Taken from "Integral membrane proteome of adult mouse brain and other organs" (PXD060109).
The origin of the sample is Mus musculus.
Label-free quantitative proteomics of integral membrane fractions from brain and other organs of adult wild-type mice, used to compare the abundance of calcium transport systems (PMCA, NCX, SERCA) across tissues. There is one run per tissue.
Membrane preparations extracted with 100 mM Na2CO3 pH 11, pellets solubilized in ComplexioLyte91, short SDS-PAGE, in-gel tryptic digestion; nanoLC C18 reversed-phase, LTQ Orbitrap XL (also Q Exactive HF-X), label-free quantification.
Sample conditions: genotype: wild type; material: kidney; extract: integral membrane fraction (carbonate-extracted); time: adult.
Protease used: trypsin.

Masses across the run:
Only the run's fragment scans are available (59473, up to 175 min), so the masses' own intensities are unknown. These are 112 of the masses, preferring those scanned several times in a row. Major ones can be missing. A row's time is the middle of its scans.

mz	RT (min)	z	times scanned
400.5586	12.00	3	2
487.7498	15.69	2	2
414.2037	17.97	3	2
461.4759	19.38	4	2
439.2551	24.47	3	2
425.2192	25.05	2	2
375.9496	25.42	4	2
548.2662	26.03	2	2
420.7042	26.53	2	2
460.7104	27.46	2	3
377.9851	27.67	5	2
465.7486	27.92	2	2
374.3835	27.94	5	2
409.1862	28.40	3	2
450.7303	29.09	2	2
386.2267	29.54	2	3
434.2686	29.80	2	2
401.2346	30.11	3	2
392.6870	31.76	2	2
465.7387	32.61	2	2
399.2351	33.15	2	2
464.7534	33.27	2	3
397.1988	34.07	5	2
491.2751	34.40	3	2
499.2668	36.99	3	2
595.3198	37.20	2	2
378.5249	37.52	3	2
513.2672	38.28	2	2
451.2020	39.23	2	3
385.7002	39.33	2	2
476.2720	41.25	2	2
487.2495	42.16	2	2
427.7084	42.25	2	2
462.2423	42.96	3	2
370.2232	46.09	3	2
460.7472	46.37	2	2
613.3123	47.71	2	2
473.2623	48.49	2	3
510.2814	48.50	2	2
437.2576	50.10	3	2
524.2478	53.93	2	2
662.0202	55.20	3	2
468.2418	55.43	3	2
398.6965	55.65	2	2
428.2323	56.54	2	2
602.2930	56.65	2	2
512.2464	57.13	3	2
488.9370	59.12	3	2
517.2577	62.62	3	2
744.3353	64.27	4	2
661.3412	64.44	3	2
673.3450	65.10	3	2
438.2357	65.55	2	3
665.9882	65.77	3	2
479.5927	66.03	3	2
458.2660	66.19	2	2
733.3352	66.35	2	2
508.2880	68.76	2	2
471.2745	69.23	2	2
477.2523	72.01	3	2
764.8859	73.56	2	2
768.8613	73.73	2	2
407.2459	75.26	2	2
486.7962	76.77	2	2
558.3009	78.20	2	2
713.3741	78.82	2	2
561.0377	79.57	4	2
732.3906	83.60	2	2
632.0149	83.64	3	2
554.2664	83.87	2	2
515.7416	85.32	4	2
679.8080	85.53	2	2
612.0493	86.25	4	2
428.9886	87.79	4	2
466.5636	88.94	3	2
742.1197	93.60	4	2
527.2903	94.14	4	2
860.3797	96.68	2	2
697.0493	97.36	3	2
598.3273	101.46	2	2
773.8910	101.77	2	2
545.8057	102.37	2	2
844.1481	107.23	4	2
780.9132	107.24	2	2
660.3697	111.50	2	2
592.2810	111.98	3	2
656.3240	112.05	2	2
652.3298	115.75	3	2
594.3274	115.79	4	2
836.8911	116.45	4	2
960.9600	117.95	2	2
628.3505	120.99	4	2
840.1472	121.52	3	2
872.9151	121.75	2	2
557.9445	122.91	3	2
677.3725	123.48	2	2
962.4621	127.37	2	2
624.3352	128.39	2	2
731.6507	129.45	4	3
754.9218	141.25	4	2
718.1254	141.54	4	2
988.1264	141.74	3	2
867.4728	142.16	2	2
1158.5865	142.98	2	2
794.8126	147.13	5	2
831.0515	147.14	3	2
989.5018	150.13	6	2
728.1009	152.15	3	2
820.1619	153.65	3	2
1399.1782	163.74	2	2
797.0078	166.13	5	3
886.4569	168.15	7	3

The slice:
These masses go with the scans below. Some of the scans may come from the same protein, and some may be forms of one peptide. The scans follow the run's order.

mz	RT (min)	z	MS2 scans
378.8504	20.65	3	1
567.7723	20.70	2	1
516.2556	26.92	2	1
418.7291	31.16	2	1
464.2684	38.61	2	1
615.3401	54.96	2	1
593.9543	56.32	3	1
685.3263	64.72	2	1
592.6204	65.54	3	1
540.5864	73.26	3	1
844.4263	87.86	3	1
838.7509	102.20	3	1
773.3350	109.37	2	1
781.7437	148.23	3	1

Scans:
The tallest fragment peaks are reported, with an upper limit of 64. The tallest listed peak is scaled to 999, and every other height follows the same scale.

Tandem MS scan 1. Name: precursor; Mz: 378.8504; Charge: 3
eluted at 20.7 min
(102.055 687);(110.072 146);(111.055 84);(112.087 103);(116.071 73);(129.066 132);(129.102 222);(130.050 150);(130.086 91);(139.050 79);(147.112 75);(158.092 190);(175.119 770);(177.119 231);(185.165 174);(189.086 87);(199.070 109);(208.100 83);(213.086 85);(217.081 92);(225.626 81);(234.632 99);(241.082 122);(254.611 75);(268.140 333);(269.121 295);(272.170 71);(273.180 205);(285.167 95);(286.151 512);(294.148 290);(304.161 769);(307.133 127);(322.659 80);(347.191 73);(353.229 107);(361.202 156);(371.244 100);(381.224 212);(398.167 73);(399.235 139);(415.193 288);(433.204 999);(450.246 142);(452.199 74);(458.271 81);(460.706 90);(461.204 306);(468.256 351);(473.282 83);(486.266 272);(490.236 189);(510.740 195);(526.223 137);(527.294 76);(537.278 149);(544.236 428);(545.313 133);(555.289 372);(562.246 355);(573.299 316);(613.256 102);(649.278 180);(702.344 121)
Top hit: ERISSEEER (confidence 99%)
Source protein: MICOS complex subunit Mic19 (Chchd3, Q9CRB9)
Identified fragments:
(102.055 687) = a1;(110.072 146) = unknown;(111.055 84) = unknown;(112.087 103) = R-NH3 immonium;(116.071 73) = unknown;(129.066 132) = unknown;(129.102 222) = unknown;(130.050 150) = unknown;(130.086 91) = unknown;(139.050 79) = unknown;(147.112 75) = unknown;(158.092 190) = y1-NH3;(175.119 770) = y1;(177.119 231) = unknown;(185.165 174) = unknown;(189.086 87) = int. SE-CO;(199.070 109) = int. SE-H2O;(208.100 83) = y3-H2O(2+);(213.086 85) = unknown;(217.081 92) = int. SE;(225.626 81) = unknown;(234.632 99) = b4-H2O(2+);(241.082 122) = unknown;(254.611 75) = unknown;(268.140 333) = b2-H2O;(269.121 295) = b2-NH3;(272.170 71) = unknown;(273.180 205) = unknown;(285.167 95) = unknown;(286.151 512) = b2;(294.148 290) = unknown;(304.161 769) = y2;(307.133 127) = unknown;(322.659 80) = unknown;(347.191 73) = unknown;(353.229 107) = unknown;(361.202 156) = unknown;(371.244 100) = a3;(381.224 212) = b3-H2O;(398.167 73) = unknown;(399.235 139) = b3;(415.193 288) = y3-H2O;(433.204 999) = y3;(450.246 142) = unknown;(452.199 74) = unknown;(458.271 81) = a4;(460.706 90) = unknown;(461.204 306) = unknown;(468.256 351) = b4-H2O;(473.282 83) = unknown;(486.266 272) = b4;(490.236 189) = unknown;(510.740 195) = unknown;(526.223 137) = unknown;(527.294 76) = unknown;(537.278 149) = unknown;(544.236 428) = y4-H2O;(545.313 133) = unknown;(555.289 372) = b5-H2O;(562.246 355) = y4;(573.299 316) = b5;(613.256 102) = unknown;(649.278 180) = y5;(702.344 121) = b6

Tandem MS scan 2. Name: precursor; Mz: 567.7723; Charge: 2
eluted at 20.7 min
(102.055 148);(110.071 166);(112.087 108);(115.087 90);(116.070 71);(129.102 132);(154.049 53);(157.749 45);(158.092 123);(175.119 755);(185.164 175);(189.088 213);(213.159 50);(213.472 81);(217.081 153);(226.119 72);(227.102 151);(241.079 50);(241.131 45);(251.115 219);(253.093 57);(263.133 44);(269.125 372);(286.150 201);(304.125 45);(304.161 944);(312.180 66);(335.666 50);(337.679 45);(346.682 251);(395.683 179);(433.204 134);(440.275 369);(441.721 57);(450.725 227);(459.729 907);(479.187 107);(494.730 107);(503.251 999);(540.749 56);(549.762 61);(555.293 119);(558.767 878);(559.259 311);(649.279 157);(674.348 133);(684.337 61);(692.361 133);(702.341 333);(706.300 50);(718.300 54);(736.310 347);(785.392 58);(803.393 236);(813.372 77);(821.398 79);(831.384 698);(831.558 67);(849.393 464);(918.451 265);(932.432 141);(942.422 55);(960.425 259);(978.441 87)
The same neutral mass as scan 1, in a different charge state and at about the same time. Shared peaks include that scan's b2, b6, y1, y2, y3 and y5.
Top hit: ERISSEEER (confidence 99%)
Source protein: MICOS complex subunit Mic19 (Chchd3, Q9CRB9)
Identified fragments:
(102.055 148) = a1;(110.071 166) = unknown;(112.087 108) = R-NH3 immonium;(115.087 90) = unknown;(116.070 71) = unknown;(129.102 132) = unknown;(154.049 53) = unknown;(157.749 45) = unknown;(158.092 123) = y1-NH3;(175.119 755) = y1;(185.164 175) = unknown;(189.088 213) = int. SE-CO;(213.159 50) = unknown;(213.472 81) = unknown;(217.081 153) = int. SE;(226.119 72) = unknown;(227.102 151) = unknown;(241.079 50) = unknown;(241.131 45) = unknown;(251.115 219) = unknown;(253.093 57) = unknown;(263.133 44) = unknown;(269.125 372) = b2-NH3;(286.150 201) = b2;(304.125 45) = unknown;(304.161 944) = y2;(312.180 66) = unknown;(335.666 50) = unknown;(337.679 45) = unknown;(346.682 251) = unknown;(395.683 179) = unknown;(433.204 134) = y3;(440.275 369) = unknown;(441.721 57) = unknown;(450.725 227) = unknown;(459.729 907) = unknown;(479.187 107) = unknown;(494.730 107) = unknown;(503.251 999) = y8(2+);(540.749 56) = unknown;(549.762 61) = unknown;(555.293 119) = b5-H2O;(558.767 878) = precursor-H2O(2+);(559.259 311) = precursor-NH3(2+);(649.279 157) = y5;(674.348 133) = a6;(684.337 61) = b6-H2O;(692.361 133) = unknown;(702.341 333) = b6;(706.300 50) = unknown;(718.300 54) = y6-H2O;(736.310 347) = y6;(785.392 58) = unknown;(803.393 236) = a7;(813.372 77) = b7-H2O;(821.398 79) = unknown;(831.384 698) = b7;(831.558 67) = unknown;(849.393 464) = y7;(918.451 265) = unknown;(932.432 141) = a8;(942.422 55) = b8-H2O;(960.425 259) = b8;(978.441 87) = unknown

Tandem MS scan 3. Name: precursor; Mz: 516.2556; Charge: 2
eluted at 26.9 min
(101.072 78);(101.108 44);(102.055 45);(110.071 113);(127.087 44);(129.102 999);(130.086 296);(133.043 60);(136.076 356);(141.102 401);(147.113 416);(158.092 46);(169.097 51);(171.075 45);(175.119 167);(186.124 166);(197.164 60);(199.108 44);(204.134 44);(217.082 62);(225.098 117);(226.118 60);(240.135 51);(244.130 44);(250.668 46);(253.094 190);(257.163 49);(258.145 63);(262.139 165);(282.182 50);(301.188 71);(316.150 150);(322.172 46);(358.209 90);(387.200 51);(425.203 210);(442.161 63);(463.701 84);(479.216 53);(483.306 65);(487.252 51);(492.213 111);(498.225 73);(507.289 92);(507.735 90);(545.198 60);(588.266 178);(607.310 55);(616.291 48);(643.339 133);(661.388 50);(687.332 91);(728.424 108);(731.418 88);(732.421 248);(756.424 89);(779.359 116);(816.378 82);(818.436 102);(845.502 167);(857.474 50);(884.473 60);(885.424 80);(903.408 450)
Top hit: KSEVYYDK (confidence 99%)
Source protein: 11-beta-hydroxysteroid dehydrogenase 1 (Hsd11b1, P50172)
Identified fragments:
(101.072 78) = unknown;(101.108 44) = a1;(102.055 45) = E immonium;(110.071 113) = unknown;(127.087 44) = unknown;(129.102 999) = y1-H2O;(130.086 296) = y1-NH3;(133.043 60) = unknown;(136.076 356) = Y immonium;(141.102 401) = unknown;(147.113 416) = y1;(158.092 46) = unknown;(169.097 51) = unknown;(171.075 45) = unknown;(175.119 167) = unknown;(186.124 166) = unknown;(197.164 60) = unknown;(199.108 44) = b2-NH3;(204.134 44) = unknown;(217.082 62) = unknown;(225.098 117) = unknown;(226.118 60) = unknown;(240.135 51) = unknown;(244.130 44) = y2-H2O;(250.668 46) = unknown;(253.094 190) = unknown;(257.163 49) = unknown;(258.145 63) = unknown;(262.139 165) = y2;(282.182 50) = unknown;(301.188 71) = unknown;(316.150 150) = int. SEV;(322.172 46) = unknown;(358.209 90) = unknown;(387.200 51) = unknown;(425.203 210) = y3;(442.161 63) = int. YYD;(463.701 84) = unknown;(479.216 53) = int. SEVY;(483.306 65) = unknown;(487.252 51) = unknown;(492.213 111) = unknown;(498.225 73) = unknown;(507.289 92) = unknown;(507.735 90) = unknown;(545.198 60) = unknown;(588.266 178) = y4;(607.310 55) = b5;(616.291 48) = unknown;(643.339 133) = unknown;(661.388 50) = unknown;(687.332 91) = y5;(728.424 108) = unknown;(731.418 88) = unknown;(732.421 248) = unknown;(756.424 89) = unknown;(779.359 116) = unknown;(816.378 82) = y6;(818.436 102) = unknown;(845.502 167) = unknown;(857.474 50) = unknown;(884.473 60) = unknown;(885.424 80) = unknown;(903.408 450) = y7

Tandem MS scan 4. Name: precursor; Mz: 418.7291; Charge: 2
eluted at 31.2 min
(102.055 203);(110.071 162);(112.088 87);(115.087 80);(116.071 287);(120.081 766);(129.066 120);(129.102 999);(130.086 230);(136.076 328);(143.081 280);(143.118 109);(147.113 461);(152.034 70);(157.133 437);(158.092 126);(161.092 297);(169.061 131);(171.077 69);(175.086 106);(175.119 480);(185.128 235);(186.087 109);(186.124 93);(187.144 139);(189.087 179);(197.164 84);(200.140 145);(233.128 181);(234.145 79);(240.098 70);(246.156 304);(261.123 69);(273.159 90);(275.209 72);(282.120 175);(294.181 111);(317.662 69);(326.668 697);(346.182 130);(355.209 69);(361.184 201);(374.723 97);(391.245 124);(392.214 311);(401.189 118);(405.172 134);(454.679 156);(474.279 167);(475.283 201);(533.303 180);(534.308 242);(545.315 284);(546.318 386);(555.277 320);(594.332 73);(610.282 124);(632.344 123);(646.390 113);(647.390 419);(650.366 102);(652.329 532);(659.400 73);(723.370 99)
Top hit: IAPYSASK (confidence 99%)
Source protein: 11-beta-hydroxysteroid dehydrogenase 1 (Hsd11b1, P50172)
Identified fragments:
(102.055 203) = unknown;(110.071 162) = unknown;(112.088 87) = unknown;(115.087 80) = unknown;(116.071 287) = unknown;(120.081 766) = unknown;(129.066 120) = unknown;(129.102 999) = y1-H2O;(130.086 230) = y1-NH3;(136.076 328) = Y immonium;(143.081 280) = unknown;(143.118 109) = unknown;(147.113 461) = y1;(152.034 70) = unknown;(157.133 437) = a2;(158.092 126) = unknown;(161.092 297) = unknown;(169.061 131) = unknown;(171.077 69) = unknown;(175.086 106) = unknown;(175.119 480) = unknown;(185.128 235) = b2;(186.087 109) = unknown;(186.124 93) = unknown;(187.144 139) = unknown;(189.087 179) = unknown;(197.164 84) = unknown;(200.140 145) = unknown;(233.128 181) = unknown;(234.145 79) = y2;(240.098 70) = unknown;(246.156 304) = unknown;(261.123 69) = unknown;(273.159 90) = unknown;(275.209 72) = unknown;(282.120 175) = unknown;(294.181 111) = unknown;(317.662 69) = y6-H2O(2+);(326.668 697) = y6(2+);(346.182 130) = unknown;(355.209 69) = unknown;(361.184 201) = unknown;(374.723 97) = unknown;(391.245 124) = unknown;(392.214 311) = y4;(401.189 118) = unknown;(405.172 134) = unknown;(454.679 156) = unknown;(474.279 167) = unknown;(475.283 201) = unknown;(533.303 180) = unknown;(534.308 242) = unknown;(545.315 284) = unknown;(546.318 386) = unknown;(555.277 320) = y5;(594.332 73) = unknown;(610.282 124) = unknown;(632.344 123) = unknown;(646.390 113) = unknown;(647.390 419) = unknown;(650.366 102) = unknown;(652.329 532) = y6;(659.400 73) = unknown;(723.370 99) = y7

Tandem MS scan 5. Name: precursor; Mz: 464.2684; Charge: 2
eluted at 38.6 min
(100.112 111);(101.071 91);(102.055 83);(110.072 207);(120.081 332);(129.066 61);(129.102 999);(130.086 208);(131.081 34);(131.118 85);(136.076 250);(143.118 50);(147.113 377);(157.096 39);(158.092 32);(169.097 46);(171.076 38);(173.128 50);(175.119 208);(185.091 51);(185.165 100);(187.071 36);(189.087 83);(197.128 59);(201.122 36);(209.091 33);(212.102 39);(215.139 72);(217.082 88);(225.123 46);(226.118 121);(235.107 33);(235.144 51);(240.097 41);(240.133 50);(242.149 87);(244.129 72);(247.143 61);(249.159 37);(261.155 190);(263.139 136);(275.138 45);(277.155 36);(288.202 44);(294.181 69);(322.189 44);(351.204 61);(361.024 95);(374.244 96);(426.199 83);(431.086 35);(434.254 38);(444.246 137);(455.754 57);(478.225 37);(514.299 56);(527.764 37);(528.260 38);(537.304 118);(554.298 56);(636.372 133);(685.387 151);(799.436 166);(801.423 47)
Top hit: KYVYLNK (confidence 99%)
Source protein: Ectonucleotide pyrophosphatase/phosphodiesterase family member 1 (Enpp1, P06802)
Identified fragments:
(100.112 111) = unknown;(101.071 91) = unknown;(102.055 83) = unknown;(110.072 207) = unknown;(120.081 332) = unknown;(129.066 61) = unknown;(129.102 999) = y1-H2O;(130.086 208) = y1-NH3;(131.081 34) = unknown;(131.118 85) = unknown;(136.076 250) = Y immonium;(143.118 50) = unknown;(147.113 377) = y1;(157.096 39) = unknown;(158.092 32) = unknown;(169.097 46) = unknown;(171.076 38) = unknown;(173.128 50) = unknown;(175.119 208) = unknown;(185.091 51) = unknown;(185.165 100) = unknown;(187.071 36) = unknown;(189.087 83) = unknown;(197.128 59) = unknown;(201.122 36) = unknown;(209.091 33) = unknown;(212.102 39) = unknown;(215.139 72) = unknown;(217.082 88) = unknown;(225.123 46) = unknown;(226.118 121) = unknown;(235.107 33) = unknown;(235.144 51) = unknown;(240.097 41) = unknown;(240.133 50) = unknown;(242.149 87) = unknown;(244.129 72) = y2-NH3;(247.143 61) = unknown;(249.159 37) = unknown;(261.155 190) = y2;(263.139 136) = unknown;(275.138 45) = b2-NH3;(277.155 36) = unknown;(288.202 44) = unknown;(294.181 69) = unknown;(322.189 44) = unknown;(351.204 61) = unknown;(361.024 95) = unknown;(374.244 96) = y3;(426.199 83) = unknown;(431.086 35) = unknown;(434.254 38) = unknown;(444.246 137) = unknown;(455.754 57) = precursor-NH3(2+);(478.225 37) = unknown;(514.299 56) = unknown;(527.764 37) = unknown;(528.260 38) = unknown;(537.304 118) = y4;(554.298 56) = b4;(636.372 133) = y5;(685.387 151) = unknown;(799.436 166) = y6;(801.423 47) = unknown

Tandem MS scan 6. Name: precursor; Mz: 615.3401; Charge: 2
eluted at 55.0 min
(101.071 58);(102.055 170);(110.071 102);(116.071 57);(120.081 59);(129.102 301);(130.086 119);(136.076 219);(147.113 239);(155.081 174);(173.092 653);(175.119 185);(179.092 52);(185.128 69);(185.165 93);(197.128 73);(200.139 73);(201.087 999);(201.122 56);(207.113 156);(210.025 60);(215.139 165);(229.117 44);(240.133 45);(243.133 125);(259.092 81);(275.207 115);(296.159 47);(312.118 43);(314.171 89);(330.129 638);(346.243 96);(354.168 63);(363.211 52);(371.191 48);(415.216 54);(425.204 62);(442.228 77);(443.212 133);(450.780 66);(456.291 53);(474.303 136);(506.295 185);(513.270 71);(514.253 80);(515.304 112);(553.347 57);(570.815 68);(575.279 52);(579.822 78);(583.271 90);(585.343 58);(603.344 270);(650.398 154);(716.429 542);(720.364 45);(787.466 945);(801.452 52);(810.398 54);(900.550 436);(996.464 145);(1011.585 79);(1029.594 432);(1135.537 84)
Top hit: AEELALEQAKK (confidence 99%)
Source protein: MICOS complex subunit Mic19 (Chchd3, Q9CRB9)
Identified fragments:
(101.071 58) = Q immonium;(102.055 170) = E immonium;(110.071 102) = unknown;(116.071 57) = unknown;(120.081 59) = unknown;(129.102 301) = y1-H2O;(130.086 119) = y1-NH3;(136.076 219) = unknown;(147.113 239) = y1;(155.081 174) = unknown;(173.092 653) = a2;(175.119 185) = unknown;(179.092 52) = unknown;(185.128 69) = int. LA;(185.165 93) = unknown;(197.128 73) = unknown;(200.139 73) = int. AK;(201.087 999) = b2;(201.122 56) = unknown;(207.113 156) = unknown;(210.025 60) = unknown;(215.139 165) = int. EL-CO;(229.117 44) = unknown;(240.133 45) = unknown;(243.133 125) = int. EL;(259.092 81) = int. EE;(275.207 115) = y2;(296.159 47) = int. ELA-H2O;(312.118 43) = b3-H2O;(314.171 89) = int. ELA;(330.129 638) = b3;(346.243 96) = y3;(354.168 63) = unknown;(363.211 52) = unknown;(371.191 48) = int. LEQ;(415.216 54) = a4;(425.204 62) = b4-H2O;(442.228 77) = int. ALEQ;(443.212 133) = b4;(450.780 66) = y8(2+);(456.291 53) = y4-H2O;(474.303 136) = y4;(506.295 185) = y9-H2O(2+);(513.270 71) = unknown;(514.253 80) = b5;(515.304 112) = y9(2+);(553.347 57) = unknown;(570.815 68) = y10-H2O(2+);(575.279 52) = unknown;(579.822 78) = y10(2+);(583.271 90) = unknown;(585.343 58) = unknown;(603.344 270) = y5;(650.398 154) = unknown;(716.429 542) = y6;(720.364 45) = unknown;(787.466 945) = y7;(801.452 52) = unknown;(810.398 54) = unknown;(900.550 436) = y8;(996.464 145) = unknown;(1011.585 79) = y9-H2O;(1029.594 432) = y9;(1135.537 84) = unknown

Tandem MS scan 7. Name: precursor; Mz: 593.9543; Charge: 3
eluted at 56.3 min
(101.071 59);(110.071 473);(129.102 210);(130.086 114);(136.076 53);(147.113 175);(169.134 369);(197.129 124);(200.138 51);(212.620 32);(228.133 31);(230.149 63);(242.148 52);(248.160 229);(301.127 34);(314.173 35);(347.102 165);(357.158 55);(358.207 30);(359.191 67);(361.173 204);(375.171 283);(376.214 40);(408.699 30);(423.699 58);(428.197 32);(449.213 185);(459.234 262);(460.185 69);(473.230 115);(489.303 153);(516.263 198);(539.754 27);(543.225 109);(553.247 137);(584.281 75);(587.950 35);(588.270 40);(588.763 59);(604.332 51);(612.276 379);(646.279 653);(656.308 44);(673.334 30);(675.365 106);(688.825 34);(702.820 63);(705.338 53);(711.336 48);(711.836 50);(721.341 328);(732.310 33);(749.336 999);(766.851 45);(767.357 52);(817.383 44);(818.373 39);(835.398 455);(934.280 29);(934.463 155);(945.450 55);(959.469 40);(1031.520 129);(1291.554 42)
Top hit: RYEYHPVC(cam)ADLQTK (confidence 99%)
Source protein: MICOS complex subunit Mic19 (Chchd3, Q9CRB9)
Identified fragments:
(101.071 59) = Q immonium;(110.071 473) = H immonium;(129.102 210) = y1-H2O;(130.086 114) = y1-NH3;(136.076 53) = Y immonium;(147.113 175) = y1;(169.134 369) = int. PV-CO;(197.129 124) = int. PV;(200.138 51) = unknown;(212.620 32) = unknown;(228.133 31) = unknown;(230.149 63) = y2-H2O;(242.148 52) = int. LQ;(248.160 229) = y2;(301.127 34) = int. YH;(314.173 35) = unknown;(347.102 165) = int. C(cam)AD;(357.158 55) = int. PVC(cam);(358.207 30) = y3-H2O;(359.191 67) = y3-NH3;(361.173 204) = unknown;(375.171 283) = b5(2+);(376.214 40) = y3;(408.699 30) = unknown;(423.699 58) = b6(2+);(428.197 32) = int. PVC(cam)A;(449.213 185) = b3;(459.234 262) = unknown;(460.185 69) = int. C(cam)ADL;(473.230 115) = b7(2+);(489.303 153) = y4;(516.263 198) = y9(2+);(539.754 27) = unknown;(543.225 109) = int. PVC(cam)AD;(553.247 137) = b8(2+);(584.281 75) = a4;(587.950 35) = precursor-H2O(3+);(588.270 40) = precursor-NH3(3+);(588.763 59) = b9(2+);(604.332 51) = y5;(612.276 379) = b4;(646.279 653) = b10(2+);(656.308 44) = int. PVC(cam)ADL;(673.334 30) = unknown;(675.365 106) = y6;(688.825 34) = unknown;(702.820 63) = b11(2+);(705.338 53) = unknown;(711.336 48) = unknown;(711.836 50) = unknown;(721.341 328) = a5;(732.310 33) = b5-NH3;(749.336 999) = b5;(766.851 45) = b12(2+);(767.357 52) = b12(2+) iso1;(817.383 44) = b13(2+);(818.373 39) = y7-NH3;(835.398 455) = y7;(934.280 29) = unknown;(934.463 155) = y8;(945.450 55) = b7;(959.469 40) = unknown;(1031.520 129) = y9;(1291.554 42) = b10

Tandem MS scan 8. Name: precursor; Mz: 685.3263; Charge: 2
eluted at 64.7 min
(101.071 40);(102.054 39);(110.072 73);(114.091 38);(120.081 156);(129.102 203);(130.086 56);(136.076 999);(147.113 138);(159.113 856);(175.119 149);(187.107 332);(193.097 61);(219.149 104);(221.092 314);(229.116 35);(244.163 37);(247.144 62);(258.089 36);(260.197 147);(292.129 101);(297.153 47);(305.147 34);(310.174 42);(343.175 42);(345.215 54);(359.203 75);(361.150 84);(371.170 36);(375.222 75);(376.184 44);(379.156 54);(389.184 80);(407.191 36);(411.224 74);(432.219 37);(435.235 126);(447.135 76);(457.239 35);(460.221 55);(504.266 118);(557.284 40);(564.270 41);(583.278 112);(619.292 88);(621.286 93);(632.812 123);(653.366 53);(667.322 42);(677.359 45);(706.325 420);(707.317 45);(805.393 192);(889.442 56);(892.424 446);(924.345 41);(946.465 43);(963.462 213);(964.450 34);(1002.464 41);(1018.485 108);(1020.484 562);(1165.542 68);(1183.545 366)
Top hit: SVYGASVSDEDLK (confidence 99%)
Source protein: MICOS complex subunit Mic19 (Chchd3, Q9CRB9)
Identified fragments:
(101.071 40) = unknown;(102.054 39) = E immonium;(110.072 73) = unknown;(114.091 38) = unknown;(120.081 156) = unknown;(129.102 203) = y1-H2O;(130.086 56) = y1-NH3;(136.076 999) = Y immonium;(147.113 138) = y1;(159.113 856) = a2;(175.119 149) = unknown;(187.107 332) = b2;(193.097 61) = int. YG-CO;(219.149 104) = unknown;(221.092 314) = int. YG;(229.116 35) = int. DL;(244.163 37) = unknown;(247.144 62) = unknown;(258.089 36) = unknown;(260.197 147) = y2;(292.129 101) = int. YGA;(297.153 47) = unknown;(305.147 34) = unknown;(310.174 42) = unknown;(343.175 42) = unknown;(345.215 54) = unknown;(359.203 75) = unknown;(361.150 84) = unknown;(371.170 36) = unknown;(375.222 75) = y3;(376.184 44) = unknown;(379.156 54) = unknown;(389.184 80) = b4-H2O;(407.191 36) = b4;(411.224 74) = unknown;(432.219 37) = unknown;(435.235 126) = unknown;(447.135 76) = int. SDED;(457.239 35) = unknown;(460.221 55) = b5-H2O;(504.266 118) = y4;(557.284 40) = unknown;(564.270 41) = unknown;(583.278 112) = unknown;(619.292 88) = y5;(621.286 93) = unknown;(632.812 123) = unknown;(653.366 53) = unknown;(667.322 42) = unknown;(677.359 45) = unknown;(706.325 420) = y6;(707.317 45) = unknown;(805.393 192) = y7;(889.442 56) = unknown;(892.424 446) = y8;(924.345 41) = unknown;(946.465 43) = unknown;(963.462 213) = y9;(964.450 34) = unknown;(1002.464 41) = y10-H2O;(1018.485 108) = unknown;(1020.484 562) = y10;(1165.542 68) = y11-H2O;(1183.545 366) = y11

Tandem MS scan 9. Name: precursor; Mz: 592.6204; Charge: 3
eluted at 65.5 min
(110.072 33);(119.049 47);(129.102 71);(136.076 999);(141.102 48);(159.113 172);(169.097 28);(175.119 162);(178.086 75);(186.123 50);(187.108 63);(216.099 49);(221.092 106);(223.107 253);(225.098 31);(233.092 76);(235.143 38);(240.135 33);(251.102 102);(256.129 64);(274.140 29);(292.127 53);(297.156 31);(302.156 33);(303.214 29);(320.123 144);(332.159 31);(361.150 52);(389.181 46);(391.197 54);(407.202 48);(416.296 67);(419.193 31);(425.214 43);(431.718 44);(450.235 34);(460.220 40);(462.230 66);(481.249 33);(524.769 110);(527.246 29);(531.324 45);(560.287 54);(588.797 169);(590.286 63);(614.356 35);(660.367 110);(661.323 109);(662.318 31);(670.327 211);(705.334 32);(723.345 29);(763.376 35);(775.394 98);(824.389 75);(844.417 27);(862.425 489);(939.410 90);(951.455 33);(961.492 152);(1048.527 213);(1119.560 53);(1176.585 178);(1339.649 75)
Top hit: YSSVYGASVSDEDLKR (confidence 99%)
Source protein: MICOS complex subunit Mic19 (Chchd3, Q9CRB9)
Identified fragments:
(110.072 33) = unknown;(119.049 47) = unknown;(129.102 71) = unknown;(136.076 999) = Y immonium;(141.102 48) = unknown;(159.113 172) = int. SV-CO;(169.097 28) = int. SV-H2O;(175.119 162) = y1;(178.086 75) = unknown;(186.123 50) = unknown;(187.108 63) = int. SV;(216.099 49) = int. GAS;(221.092 106) = int. YG;(223.107 253) = a2;(225.098 31) = unknown;(233.092 76) = b2-H2O;(235.143 38) = unknown;(240.135 33) = unknown;(251.102 102) = b2;(256.129 64) = int. SSV-H2O;(274.140 29) = int. SSV;(292.127 53) = int. YGA;(297.156 31) = unknown;(302.156 33) = unknown;(303.214 29) = y2;(320.123 144) = b3-H2O;(332.159 31) = unknown;(361.150 52) = unknown;(389.181 46) = unknown;(391.197 54) = int. VYGA;(407.202 48) = unknown;(416.296 67) = y3;(419.193 31) = b4-H2O;(425.214 43) = unknown;(431.718 44) = y7(2+);(450.235 34) = unknown;(460.220 40) = unknown;(462.230 66) = unknown;(481.249 33) = y8(2+);(524.769 110) = y9(2+);(527.246 29) = unknown;(531.324 45) = y4;(560.287 54) = y10(2+);(588.797 169) = y11(2+);(590.286 63) = unknown;(614.356 35) = unknown;(660.367 110) = y5;(661.323 109) = y12-H2O(2+);(662.318 31) = unknown;(670.327 211) = y12(2+);(705.334 32) = unknown;(723.345 29) = unknown;(763.376 35) = y14(2+);(775.394 98) = y6;(824.389 75) = unknown;(844.417 27) = y7-H2O;(862.425 489) = y7;(939.410 90) = unknown;(951.455 33) = unknown;(961.492 152) = y8;(1048.527 213) = y9;(1119.560 53) = y10;(1176.585 178) = y11;(1339.649 75) = y12

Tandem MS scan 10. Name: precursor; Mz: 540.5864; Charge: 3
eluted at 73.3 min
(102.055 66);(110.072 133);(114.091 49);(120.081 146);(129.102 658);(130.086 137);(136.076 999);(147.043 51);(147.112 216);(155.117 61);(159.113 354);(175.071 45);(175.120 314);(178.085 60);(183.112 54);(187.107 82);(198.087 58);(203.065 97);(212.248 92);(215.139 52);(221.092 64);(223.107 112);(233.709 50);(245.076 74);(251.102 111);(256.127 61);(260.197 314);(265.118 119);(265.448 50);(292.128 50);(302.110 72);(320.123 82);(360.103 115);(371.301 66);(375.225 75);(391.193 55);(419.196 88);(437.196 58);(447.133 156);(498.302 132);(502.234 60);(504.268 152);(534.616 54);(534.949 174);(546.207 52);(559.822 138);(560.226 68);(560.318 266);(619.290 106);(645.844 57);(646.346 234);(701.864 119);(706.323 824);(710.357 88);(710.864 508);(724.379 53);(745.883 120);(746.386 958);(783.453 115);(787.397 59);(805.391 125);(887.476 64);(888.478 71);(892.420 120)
Against scan 9, the neutral mass is about 156.10 Da lighter. Shared peaks include scan 9's b2. Moved by the same mass: that scan's y2 to 147.112 (y1 here), y3 to 260.197 (y2 here), y4 to 375.225 (y3 here), y5 to 504.268 (y4 here), y6 to 619.290 (y5 here).
Top hit: YSSVYGASVSDEDLK (confidence 99%)
Source protein: MICOS complex subunit Mic19 (Chchd3, Q9CRB9)
Identified fragments:
(102.055 66) = E immonium;(110.072 133) = unknown;(114.091 49) = unknown;(120.081 146) = unknown;(129.102 658) = y1-H2O;(130.086 137) = y1-NH3;(136.076 999) = Y immonium;(147.043 51) = unknown;(147.112 216) = y1;(155.117 61) = unknown;(159.113 354) = unknown;(175.071 45) = unknown;(175.120 314) = unknown;(178.085 60) = unknown;(183.112 54) = unknown;(187.107 82) = unknown;(198.087 58) = unknown;(203.065 97) = unknown;(212.248 92) = unknown;(215.139 52) = unknown;(221.092 64) = unknown;(223.107 112) = a2;(233.709 50) = unknown;(245.076 74) = unknown;(251.102 111) = b2;(256.127 61) = unknown;(260.197 314) = y2;(265.118 119) = unknown;(265.448 50) = unknown;(292.128 50) = int. YGA;(302.110 72) = unknown;(320.123 82) = b3-H2O;(360.103 115) = int. DED;(371.301 66) = unknown;(375.225 75) = y3;(391.193 55) = int. VYGA;(419.196 88) = b4-H2O;(437.196 58) = b4;(447.133 156) = int. SDED;(498.302 132) = unknown;(502.234 60) = y10-NH3(2+);(504.268 152) = y4;(534.616 54) = unknown;(534.949 174) = unknown;(546.207 52) = unknown;(559.822 138) = unknown;(560.226 68) = unknown;(560.318 266) = unknown;(619.290 106) = y5;(645.844 57) = unknown;(646.346 234) = unknown;(701.864 119) = unknown;(706.323 824) = y6;(710.357 88) = unknown;(710.864 508) = unknown;(724.379 53) = unknown;(745.883 120) = unknown;(746.386 958) = unknown;(783.453 115) = unknown;(787.397 59) = unknown;(805.391 125) = y7;(887.476 64) = unknown;(888.478 71) = unknown;(892.420 120) = y8

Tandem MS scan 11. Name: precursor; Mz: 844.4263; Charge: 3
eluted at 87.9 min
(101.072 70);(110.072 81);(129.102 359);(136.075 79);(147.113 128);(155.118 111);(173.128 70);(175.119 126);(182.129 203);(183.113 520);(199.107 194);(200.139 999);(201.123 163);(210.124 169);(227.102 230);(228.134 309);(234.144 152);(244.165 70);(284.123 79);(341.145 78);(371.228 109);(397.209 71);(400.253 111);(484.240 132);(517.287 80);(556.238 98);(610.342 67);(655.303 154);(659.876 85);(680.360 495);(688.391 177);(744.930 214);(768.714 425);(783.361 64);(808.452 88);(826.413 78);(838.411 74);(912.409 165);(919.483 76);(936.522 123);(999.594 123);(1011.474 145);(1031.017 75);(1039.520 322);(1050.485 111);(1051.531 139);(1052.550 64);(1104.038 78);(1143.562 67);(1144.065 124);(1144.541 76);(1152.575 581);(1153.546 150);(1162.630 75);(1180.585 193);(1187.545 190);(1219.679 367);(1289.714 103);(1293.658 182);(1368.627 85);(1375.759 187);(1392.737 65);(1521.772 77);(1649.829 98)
Top hit: QVPEGGSQVQEVLEDQKPVSYSK (confidence 99%)
Source protein: NADH:ubiquinone oxidoreductase core subunit V3 (Ndufv3, Q3U422)
Identified fragments:
(101.072 70) = a1;(110.072 81) = unknown;(129.102 359) = y1-H2O;(136.075 79) = Y immonium;(147.113 128) = y1;(155.118 111) = unknown;(173.128 70) = unknown;(175.119 126) = unknown;(182.129 203) = unknown;(183.113 520) = unknown;(199.107 194) = y3(2+);(200.139 999) = a2;(201.123 163) = unknown;(210.124 169) = b2-H2O;(227.102 230) = int. PE;(228.134 309) = b2;(234.144 152) = y2;(244.165 70) = unknown;(284.123 79) = int. PEG;(341.145 78) = int. PEGG;(371.228 109) = unknown;(397.209 71) = y3;(400.253 111) = unknown;(484.240 132) = y4;(517.287 80) = unknown;(556.238 98) = int. PEGGSQ;(610.342 67) = unknown;(655.303 154) = b7;(659.876 85) = unknown;(680.360 495) = y6;(688.391 177) = unknown;(744.930 214) = unknown;(768.714 425) = y21(3+);(783.361 64) = b8;(808.452 88) = y7;(826.413 78) = unknown;(838.411 74) = precursor-H2O(3+);(912.409 165) = unknown;(919.483 76) = y8-NH3;(936.522 123) = y8;(999.594 123) = unknown;(1011.474 145) = unknown;(1031.017 75) = y19-NH3(2+);(1039.520 322) = y19(2+);(1050.485 111) = unknown;(1051.531 139) = y9;(1052.550 64) = unknown;(1104.038 78) = y20(2+);(1143.562 67) = y21-H2O(2+);(1144.065 124) = y21-NH3(2+);(1144.541 76) = unknown;(1152.575 581) = y21(2+);(1153.546 150) = unknown;(1162.630 75) = unknown;(1180.585 193) = y10;(1187.545 190) = unknown;(1219.679 367) = unknown;(1289.714 103) = unknown;(1293.658 182) = y11;(1368.627 85) = unknown;(1375.759 187) = unknown;(1392.737 65) = y12;(1521.772 77) = y13;(1649.829 98) = y14

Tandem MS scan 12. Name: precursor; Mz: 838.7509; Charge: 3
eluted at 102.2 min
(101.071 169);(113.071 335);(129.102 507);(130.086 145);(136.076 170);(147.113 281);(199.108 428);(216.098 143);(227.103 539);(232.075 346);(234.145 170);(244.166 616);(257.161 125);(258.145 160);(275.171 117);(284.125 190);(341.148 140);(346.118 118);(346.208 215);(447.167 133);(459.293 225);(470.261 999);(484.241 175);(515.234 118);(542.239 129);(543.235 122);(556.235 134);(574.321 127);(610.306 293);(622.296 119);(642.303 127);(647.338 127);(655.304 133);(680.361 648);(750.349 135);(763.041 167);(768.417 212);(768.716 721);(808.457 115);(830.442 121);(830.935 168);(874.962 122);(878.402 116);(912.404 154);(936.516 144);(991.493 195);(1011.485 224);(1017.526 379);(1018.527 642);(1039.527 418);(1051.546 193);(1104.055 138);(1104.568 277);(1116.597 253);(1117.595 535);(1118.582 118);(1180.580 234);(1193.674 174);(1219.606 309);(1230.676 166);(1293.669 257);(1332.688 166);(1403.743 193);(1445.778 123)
Relative to scan 11, the neutral mass is about 17.03 Da lighter. Recurring here: scan 11's y7, y8, y9, y10, y11, y19(2+), y20(2+) and y21(3+).
Top hit: (pyro)-QVPEGGSQVQEVLEDQKPVSYSK (confidence 99%)
Source protein: NADH:ubiquinone oxidoreductase core subunit V3 (Ndufv3, Q3U422)
Identified fragments:
(101.071 169) = Q immonium;(113.071 335) = unknown;(129.102 507) = y1-H2O;(130.086 145) = y1-NH3;(136.076 170) = Y immonium;(147.113 281) = y1;(199.108 428) = y3(2+);(216.098 143) = unknown;(227.103 539) = unknown;(232.075 346) = unknown;(234.145 170) = y2;(244.166 616) = unknown;(257.161 125) = unknown;(258.145 160) = unknown;(275.171 117) = unknown;(284.125 190) = int. PEG;(341.148 140) = int. PEGG;(346.118 118) = unknown;(346.208 215) = unknown;(447.167 133) = unknown;(459.293 225) = unknown;(470.261 999) = int. QEVL;(484.241 175) = y4;(515.234 118) = unknown;(542.239 129) = unknown;(543.235 122) = unknown;(556.235 134) = int. PEGGSQ;(574.321 127) = unknown;(610.306 293) = unknown;(622.296 119) = unknown;(642.303 127) = unknown;(647.338 127) = y11(2+);(655.304 133) = unknown;(680.361 648) = y6;(750.349 135) = unknown;(763.041 167) = unknown;(768.417 212) = unknown;(768.716 721) = y21(3+);(808.457 115) = y7;(830.442 121) = unknown;(830.935 168) = unknown;(874.962 122) = y15(2+);(878.402 116) = unknown;(912.404 154) = unknown;(936.516 144) = y8;(991.493 195) = unknown;(1011.485 224) = unknown;(1017.526 379) = unknown;(1018.527 642) = unknown;(1039.527 418) = y19(2+);(1051.546 193) = y9;(1104.055 138) = y20(2+);(1104.568 277) = unknown;(1116.597 253) = unknown;(1117.595 535) = unknown;(1118.582 118) = unknown;(1180.580 234) = y10;(1193.674 174) = unknown;(1219.606 309) = unknown;(1230.676 166) = unknown;(1293.669 257) = y11;(1332.688 166) = unknown;(1403.743 193) = unknown;(1445.778 123) = unknown

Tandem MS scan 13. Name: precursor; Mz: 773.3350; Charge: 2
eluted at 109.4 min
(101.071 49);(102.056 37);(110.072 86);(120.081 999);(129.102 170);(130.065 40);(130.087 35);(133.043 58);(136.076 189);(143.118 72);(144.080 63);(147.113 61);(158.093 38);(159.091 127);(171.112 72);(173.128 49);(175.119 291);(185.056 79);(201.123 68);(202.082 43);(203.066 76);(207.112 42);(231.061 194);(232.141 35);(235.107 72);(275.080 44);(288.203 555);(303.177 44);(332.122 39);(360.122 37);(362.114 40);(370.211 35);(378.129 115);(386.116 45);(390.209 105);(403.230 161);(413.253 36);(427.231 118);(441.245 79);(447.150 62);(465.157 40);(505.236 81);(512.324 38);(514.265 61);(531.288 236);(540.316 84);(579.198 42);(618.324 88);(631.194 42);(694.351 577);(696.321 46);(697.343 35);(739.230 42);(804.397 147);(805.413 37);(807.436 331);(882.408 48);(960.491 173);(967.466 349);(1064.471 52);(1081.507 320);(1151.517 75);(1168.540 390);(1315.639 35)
Top hit: DDFSNC(cam)LYQDLR (confidence 99%)
Source protein: Ectonucleotide pyrophosphatase/phosphodiesterase family member 1 (Enpp1, P06802)
Identified fragments:
(101.071 49) = Q immonium;(102.056 37) = unknown;(110.072 86) = unknown;(120.081 999) = F immonium;(129.102 170) = unknown;(130.065 40) = unknown;(130.087 35) = unknown;(133.043 58) = C(cam) immonium;(136.076 189) = Y immonium;(143.118 72) = unknown;(144.080 63) = unknown;(147.113 61) = unknown;(158.093 38) = y1-NH3;(159.091 127) = unknown;(171.112 72) = unknown;(173.128 49) = unknown;(175.119 291) = y1;(185.056 79) = unknown;(201.123 68) = unknown;(202.082 43) = int. SN;(203.066 76) = a2;(207.112 42) = int. FS-CO;(231.061 194) = b2;(232.141 35) = unknown;(235.107 72) = int. FS;(275.080 44) = int. NC(cam);(288.203 555) = y2;(303.177 44) = unknown;(332.122 39) = unknown;(360.122 37) = b3-H2O;(362.114 40) = int. SNC(cam);(370.211 35) = unknown;(378.129 115) = b3;(386.116 45) = unknown;(390.209 105) = unknown;(403.230 161) = y3;(413.253 36) = unknown;(427.231 118) = unknown;(441.245 79) = unknown;(447.150 62) = b4-H2O;(465.157 40) = b4;(505.236 81) = unknown;(512.324 38) = unknown;(514.265 61) = y4-NH3;(531.288 236) = y4;(540.316 84) = unknown;(579.198 42) = b5;(618.324 88) = unknown;(631.194 42) = unknown;(694.351 577) = y5;(696.321 46) = unknown;(697.343 35) = unknown;(739.230 42) = b6;(804.397 147) = unknown;(805.413 37) = unknown;(807.436 331) = y6;(882.408 48) = unknown;(960.491 173) = unknown;(967.466 349) = y7;(1064.471 52) = unknown;(1081.507 320) = y8;(1151.517 75) = y9-NH3;(1168.540 390) = y9;(1315.639 35) = unknown

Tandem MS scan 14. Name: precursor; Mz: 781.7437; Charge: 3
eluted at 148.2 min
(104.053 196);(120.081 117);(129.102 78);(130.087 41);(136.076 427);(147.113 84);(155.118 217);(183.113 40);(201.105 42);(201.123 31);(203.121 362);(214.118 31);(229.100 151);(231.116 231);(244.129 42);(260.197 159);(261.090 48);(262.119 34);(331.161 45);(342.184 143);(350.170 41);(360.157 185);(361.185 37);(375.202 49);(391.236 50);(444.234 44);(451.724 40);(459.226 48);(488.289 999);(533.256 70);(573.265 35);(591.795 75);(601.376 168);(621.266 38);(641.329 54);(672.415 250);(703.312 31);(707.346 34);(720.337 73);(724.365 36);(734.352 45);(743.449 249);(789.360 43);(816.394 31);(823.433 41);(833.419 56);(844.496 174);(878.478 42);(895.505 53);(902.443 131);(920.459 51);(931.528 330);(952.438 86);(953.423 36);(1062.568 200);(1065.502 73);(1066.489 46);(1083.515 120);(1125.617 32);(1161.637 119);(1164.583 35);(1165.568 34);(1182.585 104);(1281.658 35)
Top hit: VMEVNFLSYVVMSTAALPMLK (confidence 99%)
Source protein: 11-beta-hydroxysteroid dehydrogenase 1 (Hsd11b1, P50172)
Identified fragments:
(104.053 196) = M immonium;(120.081 117) = F immonium;(129.102 78) = y1-H2O;(130.087 41) = y1-NH3;(136.076 427) = Y immonium;(147.113 84) = y1;(155.118 217) = unknown;(183.113 40) = int. LS-H2O;(201.105 42) = int. PM-CO;(201.123 31) = int. LS;(203.121 362) = a2;(214.118 31) = int. VN;(229.100 151) = int. PM;(231.116 231) = b2;(244.129 42) = int. TAA;(260.197 159) = y2;(261.090 48) = int. ME;(262.119 34) = int. NF;(331.161 45) = int. STAA;(342.184 143) = int. LPM;(350.170 41) = int. SYV;(360.157 185) = b3;(361.185 37) = int. VNF;(375.202 49) = int. NFL;(391.236 50) = y3;(444.234 44) = unknown;(451.724 40) = unknown;(459.226 48) = b4;(488.289 999) = y4;(533.256 70) = unknown;(573.265 35) = b5;(591.795 75) = unknown;(601.376 168) = y5;(621.266 38) = unknown;(641.329 54) = unknown;(672.415 250) = y6;(703.312 31) = b6-NH3;(707.346 34) = unknown;(720.337 73) = b6;(724.365 36) = unknown;(734.352 45) = unknown;(743.449 249) = y7;(789.360 43) = unknown;(816.394 31) = b7-NH3;(823.433 41) = unknown;(833.419 56) = b7;(844.496 174) = y8;(878.478 42) = unknown;(895.505 53) = unknown;(902.443 131) = b8-H2O;(920.459 51) = b8;(931.528 330) = y9;(952.438 86) = unknown;(953.423 36) = unknown;(1062.568 200) = y10;(1065.502 73) = b9-H2O;(1066.489 46) = b9-NH3;(1083.515 120) = b9;(1125.617 32) = unknown;(1161.637 119) = y11;(1164.583 35) = b10-H2O;(1165.568 34) = b10-NH3;(1182.585 104) = b10;(1281.658 35) = b11

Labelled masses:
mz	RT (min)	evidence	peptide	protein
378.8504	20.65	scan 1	ERISSEEER	Chchd3
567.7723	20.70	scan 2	ERISSEEER	Chchd3
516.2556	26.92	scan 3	KSEVYYDK	Hsd11b1
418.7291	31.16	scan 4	IAPYSASK	Hsd11b1
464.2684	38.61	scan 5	KYVYLNK	Enpp1
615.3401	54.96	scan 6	AEELALEQAKK	Chchd3
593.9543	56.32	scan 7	RYEYHPVC(cam)ADLQTK	Chchd3
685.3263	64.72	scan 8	SVYGASVSDEDLK	Chchd3
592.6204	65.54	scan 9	YSSVYGASVSDEDLKR	Chchd3
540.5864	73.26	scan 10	YSSVYGASVSDEDLK	Chchd3
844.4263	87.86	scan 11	QVPEGGSQVQEVLEDQKPVSYSK	Ndufv3
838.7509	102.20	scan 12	(pyro)-QVPEGGSQVQEVLEDQKPVSYSK	Ndufv3
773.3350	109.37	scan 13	DDFSNC(cam)LYQDLR	Enpp1
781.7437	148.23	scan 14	VMEVNFLSYVVMSTAALPMLK	Hsd11b1

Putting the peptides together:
- Scans 1, 2, 6, 7, 8, 9 and 10: 6 peptides of MICOS complex subunit Mic19 (Chchd3, Q9CRB9). These scans cover residues 49-64, 67-77, 109-117 and 176-189 of its 227 residues.
- Scans 3, 4 and 14: 3 peptides of 11-beta-hydroxysteroid dehydrogenase 1 (Hsd11b1, P50172). These scans cover residues 139-159, 180-187 and 253-260 of its 292 residues.
- Scans 5 and 13: 2 peptides of Ectonucleotide pyrophosphatase/phosphodiesterase family member 1 (Enpp1, P06802). These scans cover residues 415-421 and 687-698 of its 906 residues.